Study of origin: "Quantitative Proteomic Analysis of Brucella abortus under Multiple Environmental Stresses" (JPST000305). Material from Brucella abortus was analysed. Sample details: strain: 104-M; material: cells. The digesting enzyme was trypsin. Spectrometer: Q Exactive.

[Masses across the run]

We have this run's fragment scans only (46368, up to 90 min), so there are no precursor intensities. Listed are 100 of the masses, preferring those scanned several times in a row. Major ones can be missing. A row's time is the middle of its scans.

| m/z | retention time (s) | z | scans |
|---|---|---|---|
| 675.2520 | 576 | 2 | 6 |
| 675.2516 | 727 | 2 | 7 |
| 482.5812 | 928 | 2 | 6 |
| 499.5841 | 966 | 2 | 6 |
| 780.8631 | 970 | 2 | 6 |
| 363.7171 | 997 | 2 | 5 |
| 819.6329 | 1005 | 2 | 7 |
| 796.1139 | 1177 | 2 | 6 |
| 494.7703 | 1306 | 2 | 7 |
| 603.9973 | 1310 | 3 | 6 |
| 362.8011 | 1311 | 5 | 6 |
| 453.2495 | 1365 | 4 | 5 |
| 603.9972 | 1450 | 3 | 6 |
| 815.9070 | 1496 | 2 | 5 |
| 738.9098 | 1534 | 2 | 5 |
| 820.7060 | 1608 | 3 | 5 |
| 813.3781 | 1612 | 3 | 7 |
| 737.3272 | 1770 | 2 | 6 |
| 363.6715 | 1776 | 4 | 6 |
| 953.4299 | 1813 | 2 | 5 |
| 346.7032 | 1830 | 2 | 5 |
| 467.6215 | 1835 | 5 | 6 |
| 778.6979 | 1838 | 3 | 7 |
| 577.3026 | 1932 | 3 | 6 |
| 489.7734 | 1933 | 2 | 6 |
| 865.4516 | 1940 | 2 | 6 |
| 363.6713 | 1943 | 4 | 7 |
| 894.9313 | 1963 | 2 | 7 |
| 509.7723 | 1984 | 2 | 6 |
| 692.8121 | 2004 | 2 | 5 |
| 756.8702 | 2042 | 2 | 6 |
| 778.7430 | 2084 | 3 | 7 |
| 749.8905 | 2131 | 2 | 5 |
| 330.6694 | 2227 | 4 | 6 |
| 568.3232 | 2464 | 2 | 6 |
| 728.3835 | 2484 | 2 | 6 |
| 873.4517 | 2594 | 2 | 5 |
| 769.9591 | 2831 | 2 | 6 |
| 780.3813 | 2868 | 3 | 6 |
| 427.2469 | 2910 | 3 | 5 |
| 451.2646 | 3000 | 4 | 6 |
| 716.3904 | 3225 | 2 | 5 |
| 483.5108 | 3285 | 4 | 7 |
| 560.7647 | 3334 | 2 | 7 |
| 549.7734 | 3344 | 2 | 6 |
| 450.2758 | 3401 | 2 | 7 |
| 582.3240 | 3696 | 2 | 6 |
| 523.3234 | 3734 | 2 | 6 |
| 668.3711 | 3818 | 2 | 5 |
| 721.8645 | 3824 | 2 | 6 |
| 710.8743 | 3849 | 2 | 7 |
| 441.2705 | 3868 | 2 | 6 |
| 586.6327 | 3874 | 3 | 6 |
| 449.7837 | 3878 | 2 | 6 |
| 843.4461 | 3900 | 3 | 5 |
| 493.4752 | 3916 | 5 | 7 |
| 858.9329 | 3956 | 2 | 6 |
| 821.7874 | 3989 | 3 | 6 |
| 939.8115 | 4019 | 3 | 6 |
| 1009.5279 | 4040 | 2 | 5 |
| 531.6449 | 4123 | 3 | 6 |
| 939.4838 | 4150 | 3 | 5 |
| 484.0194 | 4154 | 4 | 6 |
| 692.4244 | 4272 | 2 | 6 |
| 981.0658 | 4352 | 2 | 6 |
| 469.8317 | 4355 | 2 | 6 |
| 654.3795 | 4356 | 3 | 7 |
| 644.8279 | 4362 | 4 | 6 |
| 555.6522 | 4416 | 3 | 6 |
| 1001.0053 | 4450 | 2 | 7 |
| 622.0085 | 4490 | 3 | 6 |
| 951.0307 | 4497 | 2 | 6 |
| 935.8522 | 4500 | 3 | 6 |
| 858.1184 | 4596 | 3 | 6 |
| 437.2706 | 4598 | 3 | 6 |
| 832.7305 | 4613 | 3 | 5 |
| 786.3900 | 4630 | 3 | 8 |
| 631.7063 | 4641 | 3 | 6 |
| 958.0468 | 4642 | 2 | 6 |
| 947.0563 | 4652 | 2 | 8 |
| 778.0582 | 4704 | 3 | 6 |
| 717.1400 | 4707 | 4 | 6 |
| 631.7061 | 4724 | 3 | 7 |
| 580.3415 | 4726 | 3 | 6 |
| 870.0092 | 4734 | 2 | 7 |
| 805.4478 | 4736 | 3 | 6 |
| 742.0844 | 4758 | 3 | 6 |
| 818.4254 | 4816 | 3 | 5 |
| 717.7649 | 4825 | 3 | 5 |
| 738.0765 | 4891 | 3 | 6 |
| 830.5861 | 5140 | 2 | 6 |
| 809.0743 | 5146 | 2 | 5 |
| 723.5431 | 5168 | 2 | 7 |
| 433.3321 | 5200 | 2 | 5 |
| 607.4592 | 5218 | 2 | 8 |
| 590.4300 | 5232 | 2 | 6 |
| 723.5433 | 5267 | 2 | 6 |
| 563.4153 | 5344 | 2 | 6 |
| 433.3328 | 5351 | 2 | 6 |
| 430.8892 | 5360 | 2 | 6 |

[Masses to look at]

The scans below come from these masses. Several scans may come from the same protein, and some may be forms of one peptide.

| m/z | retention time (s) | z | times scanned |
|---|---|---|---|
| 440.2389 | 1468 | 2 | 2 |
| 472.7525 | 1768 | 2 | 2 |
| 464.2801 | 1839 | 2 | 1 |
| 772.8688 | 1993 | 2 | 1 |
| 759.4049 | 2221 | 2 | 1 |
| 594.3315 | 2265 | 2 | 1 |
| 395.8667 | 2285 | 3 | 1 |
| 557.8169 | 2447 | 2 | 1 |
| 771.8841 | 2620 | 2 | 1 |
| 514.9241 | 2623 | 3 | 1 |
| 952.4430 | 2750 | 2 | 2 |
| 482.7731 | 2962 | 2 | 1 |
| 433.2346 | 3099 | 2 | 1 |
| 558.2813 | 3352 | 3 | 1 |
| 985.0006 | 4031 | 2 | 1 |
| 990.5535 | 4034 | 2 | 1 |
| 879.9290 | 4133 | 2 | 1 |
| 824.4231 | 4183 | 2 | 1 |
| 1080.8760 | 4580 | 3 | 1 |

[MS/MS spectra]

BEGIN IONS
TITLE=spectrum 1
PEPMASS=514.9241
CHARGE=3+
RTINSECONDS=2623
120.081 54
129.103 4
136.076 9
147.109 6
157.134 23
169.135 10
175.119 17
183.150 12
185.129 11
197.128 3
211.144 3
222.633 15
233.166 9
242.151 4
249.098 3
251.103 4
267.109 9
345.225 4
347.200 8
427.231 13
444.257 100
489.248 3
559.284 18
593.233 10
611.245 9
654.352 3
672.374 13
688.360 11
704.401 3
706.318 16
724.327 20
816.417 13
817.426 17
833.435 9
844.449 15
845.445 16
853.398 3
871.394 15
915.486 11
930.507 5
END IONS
Identified fragments: 175.119 is y1 +R | 444.257 is y4 +PAT | 222.633 is y4^2 | 559.284 is y5 +D | 672.374 is y6 +I | 267.109 is b2 +EH | 611.245 is b6 | 724.327 is b7 +L | 871.394 is b8 +F | 427.231 is y4-NH3 | 654.352 is y6-H2O | 249.098 is b2-H2O | 593.233 is b6-H2O | 706.318 is b7-H2O | 120.081 is immonium F
Possible identities: {"EHEGGTLFIDPATR": "high"}

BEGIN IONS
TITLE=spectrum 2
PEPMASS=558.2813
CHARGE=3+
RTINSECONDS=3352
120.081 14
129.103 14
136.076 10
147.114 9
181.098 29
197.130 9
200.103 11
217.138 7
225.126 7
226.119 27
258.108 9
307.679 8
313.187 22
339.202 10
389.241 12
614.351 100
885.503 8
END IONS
Identified fragments: no ion series assigned
Possible identities: no confident match

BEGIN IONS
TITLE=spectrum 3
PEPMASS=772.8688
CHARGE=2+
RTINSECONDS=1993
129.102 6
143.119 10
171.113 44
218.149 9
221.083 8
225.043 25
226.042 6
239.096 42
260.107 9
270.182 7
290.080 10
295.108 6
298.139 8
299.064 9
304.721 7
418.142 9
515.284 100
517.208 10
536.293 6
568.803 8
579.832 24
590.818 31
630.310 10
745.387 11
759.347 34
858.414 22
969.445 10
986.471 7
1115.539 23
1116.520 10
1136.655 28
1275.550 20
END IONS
Identified fragments: 218.149 is y2 +AK | 515.284 is y5 +PAE | 630.310 is y6 +D | 759.347 is y7 +E | 858.414 is y8 +V | 986.471 is y9 +Q | 1115.539 is y10 +E | 1275.550 is y11 +C(cam) | 171.113 is b2 +VA | 270.182 is b3 +V | 129.102 is y1-H2O | 969.445 is y9-NH3 | 143.119 is a2 | 260.107 is internal VC(cam) | 290.080 is internal C(cam)E | 298.139 is internal PAE | 418.142 is internal C(cam)EQ | 517.208 is internal VC(cam)EQ
Possible identities: {"VAVC(cam)EQVEDPAEAK": "high"}

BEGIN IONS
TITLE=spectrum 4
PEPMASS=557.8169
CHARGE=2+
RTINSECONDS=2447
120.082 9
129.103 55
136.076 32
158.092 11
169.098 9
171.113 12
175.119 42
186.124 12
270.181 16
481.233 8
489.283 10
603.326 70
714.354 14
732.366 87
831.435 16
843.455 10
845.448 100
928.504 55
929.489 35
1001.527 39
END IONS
Identified fragments: 175.119 is y1 +R | 489.283 is y4 +SNL | 603.326 is y5 +N | 732.366 is y6 +E | 845.448 is y7 +L | 1001.527 is y9 +GV | 171.113 is b2 +LG | 270.181 is b3 +V | 158.092 is y1-NH3 | 714.354 is y6-H2O
Possible identities: {"LGVLENSNLR": "high"}

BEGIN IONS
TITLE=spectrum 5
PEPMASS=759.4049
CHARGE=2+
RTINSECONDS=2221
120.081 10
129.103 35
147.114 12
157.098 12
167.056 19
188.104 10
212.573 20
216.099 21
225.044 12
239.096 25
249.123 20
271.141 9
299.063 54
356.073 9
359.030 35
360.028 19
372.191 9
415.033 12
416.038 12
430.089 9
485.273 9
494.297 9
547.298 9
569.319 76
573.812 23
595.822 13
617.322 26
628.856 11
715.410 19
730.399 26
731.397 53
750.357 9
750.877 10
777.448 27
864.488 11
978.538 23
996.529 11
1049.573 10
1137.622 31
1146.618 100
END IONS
Identified fragments: 147.114 is y1 +K | 494.297 is y4 +IYA | 777.448 is y7 +PSV | 864.488 is y8 +S | 978.538 is y9 +N | 1049.573 is y10 +A | 1146.618 is y11 +P | 573.812 is y11^2 | 157.098 is b2 +GV | 271.141 is b3 +N | 372.191 is b4 +T | 129.103 is a2
Possible identities: {"GVNTPANSPSVIYAK": "high"}

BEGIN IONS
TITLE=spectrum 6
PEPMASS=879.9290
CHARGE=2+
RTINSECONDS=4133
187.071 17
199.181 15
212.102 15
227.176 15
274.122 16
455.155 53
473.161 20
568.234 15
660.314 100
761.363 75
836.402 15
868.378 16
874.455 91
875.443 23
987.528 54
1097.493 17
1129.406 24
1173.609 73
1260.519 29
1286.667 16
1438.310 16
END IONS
Identified fragments: 660.314 is y7 | 761.363 is y8 +T | 874.455 is y9 +L | 987.528 is y10 +L | 1173.609 is y11 +W | 473.161 is b6 | 455.155 is b6-H2O | 568.234 is b7-H2O | 199.181 is internal LL-CO | 212.102 is internal PN | 227.176 is internal LL
Possible identities: {"DGGDGAIWLLTGPNMGGK": "fairly high"}

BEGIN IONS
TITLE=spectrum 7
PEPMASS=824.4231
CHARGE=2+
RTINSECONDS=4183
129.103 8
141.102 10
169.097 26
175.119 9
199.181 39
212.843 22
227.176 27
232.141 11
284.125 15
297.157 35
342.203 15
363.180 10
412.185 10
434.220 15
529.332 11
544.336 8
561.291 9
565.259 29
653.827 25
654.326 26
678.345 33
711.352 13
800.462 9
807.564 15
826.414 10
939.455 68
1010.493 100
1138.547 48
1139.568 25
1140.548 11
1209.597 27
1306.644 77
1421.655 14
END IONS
Identified fragments: 175.119 is y1 +R | 232.141 is y2 +G | 363.180 is y3 +M | 434.220 is y4 +A | 565.259 is y5 +M | 678.345 is y6 +L | 939.455 is y8 +NF | 1010.493 is y9 +A | 1138.547 is y10 +Q | 1209.597 is y11 +A | 1306.644 is y12 +P | 653.827 is y12^2 | 227.176 is b2 +LL | 342.203 is b3 +D | 199.181 is a2 | 141.102 is internal PA-CO | 169.097 is internal PA | 284.125 is internal DPA | 297.157 is internal PAQ | 412.185 is internal DPAQ | 654.326 is y12^2+i
Possible identities: {"LLDPAQANFLMAMGR": "high"}

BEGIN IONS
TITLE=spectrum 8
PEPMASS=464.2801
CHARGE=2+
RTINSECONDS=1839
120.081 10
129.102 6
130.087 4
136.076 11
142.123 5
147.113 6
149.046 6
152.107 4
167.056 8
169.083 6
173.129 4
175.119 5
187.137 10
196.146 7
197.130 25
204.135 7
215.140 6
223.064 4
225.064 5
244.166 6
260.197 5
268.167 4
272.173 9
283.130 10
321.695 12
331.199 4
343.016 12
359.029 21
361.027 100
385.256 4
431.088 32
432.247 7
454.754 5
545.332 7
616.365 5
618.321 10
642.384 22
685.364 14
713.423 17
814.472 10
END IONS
Identified fragments: 147.113 is y1 +K | 244.166 is y2 +P | 331.199 is y3 +S | 432.247 is y4 +T | 545.332 is y5 +L | 642.384 is y6 +P | 321.695 is y6^2 | 713.423 is y7 +A | 814.472 is y8 +T | 215.140 is b2 +LT | 129.102 is y1-H2O | 130.087 is y1-NH3 | 197.130 is b2-H2O | 268.167 is b3-H2O
Possible identities: {"LTAPLTSPK": "high"}

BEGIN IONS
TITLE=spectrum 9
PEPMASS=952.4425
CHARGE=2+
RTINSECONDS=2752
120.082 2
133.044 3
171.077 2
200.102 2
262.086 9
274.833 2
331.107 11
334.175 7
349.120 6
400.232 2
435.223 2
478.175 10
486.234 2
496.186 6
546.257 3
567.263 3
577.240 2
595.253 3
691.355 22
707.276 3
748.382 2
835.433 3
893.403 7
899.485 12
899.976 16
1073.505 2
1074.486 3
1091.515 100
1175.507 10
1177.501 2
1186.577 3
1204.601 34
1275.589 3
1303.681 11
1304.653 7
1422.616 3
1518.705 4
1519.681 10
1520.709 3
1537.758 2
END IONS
Identified fragments: 400.232 is y3 +PQR | 1175.507 is y10 | 1518.705 is y13 +PFV | 200.102 is b2 +QA | 120.082 is immonium F | 133.044 is immonium C(cam)
Possible identities: {"QAANPFVANDC(cam)DLSPQR isolated at M+1": "very low", "QAAN(deam)PFVANDC(cam)DLSPQR": "very low"}
A deamidated peptide is hard to tell from a heavier isotope of the unmodified one.

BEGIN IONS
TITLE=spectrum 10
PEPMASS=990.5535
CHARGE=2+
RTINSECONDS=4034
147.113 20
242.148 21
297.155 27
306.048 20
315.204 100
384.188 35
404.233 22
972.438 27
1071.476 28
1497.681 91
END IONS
Identified fragments: 147.113 is y1 +K | 315.204 is y3 +PA | 384.188 is b4 | 297.155 is internal PAQ
Possible identities: {"SPAQILQWQVLSNTVPAK": "low"}

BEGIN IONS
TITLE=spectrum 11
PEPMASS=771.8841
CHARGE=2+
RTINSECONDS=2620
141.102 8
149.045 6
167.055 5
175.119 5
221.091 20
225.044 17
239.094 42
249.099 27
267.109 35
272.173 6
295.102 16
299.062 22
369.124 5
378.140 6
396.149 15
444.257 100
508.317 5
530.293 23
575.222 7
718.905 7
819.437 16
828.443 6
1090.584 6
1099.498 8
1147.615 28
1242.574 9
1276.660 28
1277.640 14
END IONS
The same neutral mass as scan 1, at another charge and at about the same time. Shared peaks include scan 1's b2, y1 and y4.
Identified fragments: 175.119 is y1 +R | 444.257 is y4 +PAT | 819.437 is y7 +FID | 1090.584 is y10 +GTL | 1147.615 is y11 +G | 1276.660 is y12 +E | 267.109 is b2 +EH | 396.149 is b3 +E | 1099.498 is b10 | 249.099 is b2-H2O | 378.140 is b3-H2O
Possible identities: {"EHEGGTLFIDPATR": "fairly high"}

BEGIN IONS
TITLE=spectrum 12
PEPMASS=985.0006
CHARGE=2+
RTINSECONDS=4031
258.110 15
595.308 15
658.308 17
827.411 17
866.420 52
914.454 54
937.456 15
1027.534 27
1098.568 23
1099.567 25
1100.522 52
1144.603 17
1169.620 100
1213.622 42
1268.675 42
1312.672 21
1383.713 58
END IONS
Identified fragments: 827.411 is y7 | 914.454 is y8 +S | 1027.534 is y9 +I | 1098.568 is y10 +A | 1169.620 is y11 +A | 1268.675 is y12 +V | 1099.567 is y10+i
Possible identities: {"DSELANAVAAISPDELTPR": "fairly high"}

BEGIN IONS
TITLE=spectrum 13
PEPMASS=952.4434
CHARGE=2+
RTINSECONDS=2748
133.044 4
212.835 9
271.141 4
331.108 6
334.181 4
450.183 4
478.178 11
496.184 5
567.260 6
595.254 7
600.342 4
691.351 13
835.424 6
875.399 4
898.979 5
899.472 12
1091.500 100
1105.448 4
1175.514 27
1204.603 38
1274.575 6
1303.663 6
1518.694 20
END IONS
Identified fragments: 600.342 is y5 | 875.399 is y7 +C(cam)D | 1175.514 is y10 +AND | 1274.575 is y11 +V | 1518.694 is y13 +PF | 271.141 is b3 +QAA
Possible identities: {"QAANPFVANDC(cam)DLSPQR isolated at M+1": "fairly high"}

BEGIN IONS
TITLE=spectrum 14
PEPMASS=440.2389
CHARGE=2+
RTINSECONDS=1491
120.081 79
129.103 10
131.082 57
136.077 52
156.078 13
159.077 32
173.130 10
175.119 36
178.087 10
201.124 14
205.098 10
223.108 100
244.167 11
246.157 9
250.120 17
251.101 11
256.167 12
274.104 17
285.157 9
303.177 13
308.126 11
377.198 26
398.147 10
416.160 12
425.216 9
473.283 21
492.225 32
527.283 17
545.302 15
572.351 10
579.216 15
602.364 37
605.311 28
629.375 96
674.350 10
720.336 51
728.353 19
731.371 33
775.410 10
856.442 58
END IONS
Identified fragments: 175.119 is y1 +R | 246.157 is y2 +A | 473.283 is y4 +QV | 572.351 is y5 +V | 629.375 is y6 +G | 251.101 is b2 +SY | 308.126 is b3 +G | 775.410 is y7-NH3 | 223.108 is a2 | 285.157 is internal GVQ | 136.077 is immonium Y
Possible identities: {"SYGVQVAR": "high"}

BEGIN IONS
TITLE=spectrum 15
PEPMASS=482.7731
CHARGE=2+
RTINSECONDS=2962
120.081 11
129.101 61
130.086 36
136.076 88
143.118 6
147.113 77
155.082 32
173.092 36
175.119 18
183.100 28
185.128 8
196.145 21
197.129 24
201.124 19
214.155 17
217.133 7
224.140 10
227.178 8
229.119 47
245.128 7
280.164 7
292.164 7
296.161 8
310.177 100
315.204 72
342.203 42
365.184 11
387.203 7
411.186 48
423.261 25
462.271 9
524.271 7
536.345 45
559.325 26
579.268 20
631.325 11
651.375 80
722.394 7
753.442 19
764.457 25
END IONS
Identified fragments: 147.113 is y1 +K | 310.177 is y2 +Y | 423.261 is y3 +I | 536.345 is y4 +L | 651.375 is y5 +D | 764.457 is y6 +L | 130.086 is y1-NH3 | 292.164 is y2-H2O | 296.161 is b3-H2O | 411.186 is b4-H2O | 524.271 is b5-H2O | 173.092 is a2 | 185.128 is internal AL | 201.124 is internal LD-CO | 227.178 is internal LI | 229.119 is internal LD | 342.203 is internal LDL | 136.076 is immonium Y
Possible identities: {"EALDLIYK": "high"}

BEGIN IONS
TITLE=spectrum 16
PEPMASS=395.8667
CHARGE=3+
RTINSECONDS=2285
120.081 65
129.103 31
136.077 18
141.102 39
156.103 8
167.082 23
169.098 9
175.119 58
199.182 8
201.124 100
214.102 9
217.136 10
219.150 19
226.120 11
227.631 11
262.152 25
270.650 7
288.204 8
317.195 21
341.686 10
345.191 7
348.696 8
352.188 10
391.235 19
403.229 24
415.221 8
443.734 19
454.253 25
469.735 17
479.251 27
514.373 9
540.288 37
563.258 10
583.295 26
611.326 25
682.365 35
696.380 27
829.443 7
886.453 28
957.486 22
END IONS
Identified fragments: 175.119 is y1 +R | 403.229 is y3 +LD | 540.288 is y4 +H | 270.650 is y4^2 | 611.326 is y5 +A | 682.365 is y6 +A | 341.686 is y6^2 | 829.443 is y7 +F | 415.221 is y7^2 | 886.453 is y8 +G | 443.734 is y8^2 | 957.486 is y9 +A | 479.251 is y9^2 | 352.188 is y10^3 +P | 141.102 is internal PA-CO | 169.098 is internal PA | 226.120 is internal PAG | 120.081 is immonium F
Possible identities: {"MPAGFAAHLDR": "high"}

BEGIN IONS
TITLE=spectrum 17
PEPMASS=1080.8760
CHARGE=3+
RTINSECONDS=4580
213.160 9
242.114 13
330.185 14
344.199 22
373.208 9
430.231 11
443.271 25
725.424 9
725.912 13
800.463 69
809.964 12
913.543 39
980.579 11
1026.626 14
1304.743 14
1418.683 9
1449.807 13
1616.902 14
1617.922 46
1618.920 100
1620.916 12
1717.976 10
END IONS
Identified fragments: no ion series assigned
Possible identities: no confident match

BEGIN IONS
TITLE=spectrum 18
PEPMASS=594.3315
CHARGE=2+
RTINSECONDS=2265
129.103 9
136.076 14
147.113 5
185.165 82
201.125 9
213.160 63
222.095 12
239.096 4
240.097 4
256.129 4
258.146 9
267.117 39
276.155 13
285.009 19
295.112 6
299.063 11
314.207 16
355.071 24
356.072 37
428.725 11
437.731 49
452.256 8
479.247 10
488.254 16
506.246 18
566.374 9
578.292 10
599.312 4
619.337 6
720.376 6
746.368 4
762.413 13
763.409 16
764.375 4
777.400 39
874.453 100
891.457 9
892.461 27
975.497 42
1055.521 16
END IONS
Identified fragments: 147.113 is y1 +K | 276.155 is y2 +E | 506.246 is y4 +TE | 720.376 is y6 +TL | 777.400 is y7 +G | 874.453 is y8 +P | 437.731 is y8^2 | 975.497 is y9 +T | 488.254 is y9^2 | 213.160 is b2 +LV | 314.207 is b3 +T | 129.103 is y1-H2O | 258.146 is y2-H2O | 428.725 is y8-H2O^2 | 479.247 is y9-H2O^2 | 185.165 is a2 | 201.125 is internal VT | 256.129 is internal TPG
Possible identities: {"LVTPGTLTEEK": "high"}

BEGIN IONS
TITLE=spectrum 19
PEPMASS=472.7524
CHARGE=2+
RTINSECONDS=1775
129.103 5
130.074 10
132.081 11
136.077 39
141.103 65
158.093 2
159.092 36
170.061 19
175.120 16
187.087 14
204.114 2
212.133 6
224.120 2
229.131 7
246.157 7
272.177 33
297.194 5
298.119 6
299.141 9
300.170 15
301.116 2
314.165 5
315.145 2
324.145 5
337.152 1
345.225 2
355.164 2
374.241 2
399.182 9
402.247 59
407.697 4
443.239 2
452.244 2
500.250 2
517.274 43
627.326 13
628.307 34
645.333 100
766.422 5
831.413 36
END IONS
Identified fragments: 175.120 is y1 +R | 517.274 is y4 +VNE | 645.333 is y5 +Q | 300.170 is b2 +WL | 158.093 is y1-NH3 | 500.250 is y4-NH3 | 627.326 is y5-H2O | 628.307 is y5-NH3 | 314.165 is y5-H2O^2 | 272.177 is a2 | 159.092 is immonium W
Possible identities: {"WLQVNER": "fairly high"}

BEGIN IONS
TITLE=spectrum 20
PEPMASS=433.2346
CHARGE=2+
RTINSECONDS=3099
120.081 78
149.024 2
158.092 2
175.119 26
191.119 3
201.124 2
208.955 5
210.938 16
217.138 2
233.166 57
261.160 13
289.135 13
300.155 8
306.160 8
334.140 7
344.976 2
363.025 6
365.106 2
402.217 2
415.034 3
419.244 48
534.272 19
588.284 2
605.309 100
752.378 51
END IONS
Identified fragments: 175.119 is y1 +R | 306.160 is y2 +M | 419.244 is y3 +I | 534.272 is y4 +D | 605.309 is y5 +A | 752.378 is y6 +F | 261.160 is b2 +LF | 158.092 is y1-NH3 | 289.135 is y2-NH3 | 402.217 is y3-NH3 | 588.284 is y5-NH3 | 233.166 is a2 | 300.155 is internal ADI | 334.140 is internal FAD | 120.081 is immonium F
Possible identities: {"LFADIMR": "high"}

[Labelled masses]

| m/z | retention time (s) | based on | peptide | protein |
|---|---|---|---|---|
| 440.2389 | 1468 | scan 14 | SYGVQVAR | mutS |
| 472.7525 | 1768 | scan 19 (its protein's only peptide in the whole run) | WLQVNER | histidine kinase (Q57EC4) (rests on one peptide) |
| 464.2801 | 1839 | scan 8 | LTAPLTSPK | mutS |
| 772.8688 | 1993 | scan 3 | VAVC(cam)EQVEDPAEAK | mutS |
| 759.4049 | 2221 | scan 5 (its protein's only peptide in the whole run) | GVNTPANSPSVIYAK | Proline-rich extensin (Q57E27) (rests on one peptide) |
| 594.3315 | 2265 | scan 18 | LVTPGTLTEEK | mutS |
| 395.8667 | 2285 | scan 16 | MPAGFAAHLDR | mutS |
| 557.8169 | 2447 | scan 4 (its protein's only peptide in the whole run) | LGVLENSNLR | Transcriptional regulator, LysR family (Q57F08) (rests on one peptide) |
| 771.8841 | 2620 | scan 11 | EHEGGTLFIDPATR | mutS |
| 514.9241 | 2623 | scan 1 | EHEGGTLFIDPATR | mutS |
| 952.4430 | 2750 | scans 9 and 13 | QAANPFVANDC(cam)DLSPQR isolated at M+1 | mutS |
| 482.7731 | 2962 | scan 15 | EALDLIYK | mutS |
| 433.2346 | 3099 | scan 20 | LFADIMR | mutS |
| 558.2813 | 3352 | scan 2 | unknown | - |
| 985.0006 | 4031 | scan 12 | DSELANAVAAISPDELTPR | mutS |
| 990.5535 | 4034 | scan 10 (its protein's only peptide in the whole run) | SPAQILQWQVLSNTVPAK (uncertain) | CSN3 of Bos taurus, a contaminant, if the peptide is right (rests on one peptide) |
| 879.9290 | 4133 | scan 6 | DGGDGAIWLLTGPNMGGK | mutS |
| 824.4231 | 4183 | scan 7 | LLDPAQANFLMAMGR | mutS |
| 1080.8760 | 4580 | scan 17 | unknown | - |

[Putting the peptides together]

- Scans 1, 3, 6, 7, 8, 11, 12, 13, 14, 15, 16, 18 and 20: 12 peptides of DNA mismatch repair protein MutS (mutS, Q57FM9). These scans cover residues 104-117, 132-157, 186-192, 285-298, 335-343, 428-438, 630-664, 814-821 and 876-902 of its 910 residues. Scan 9 may belong here too.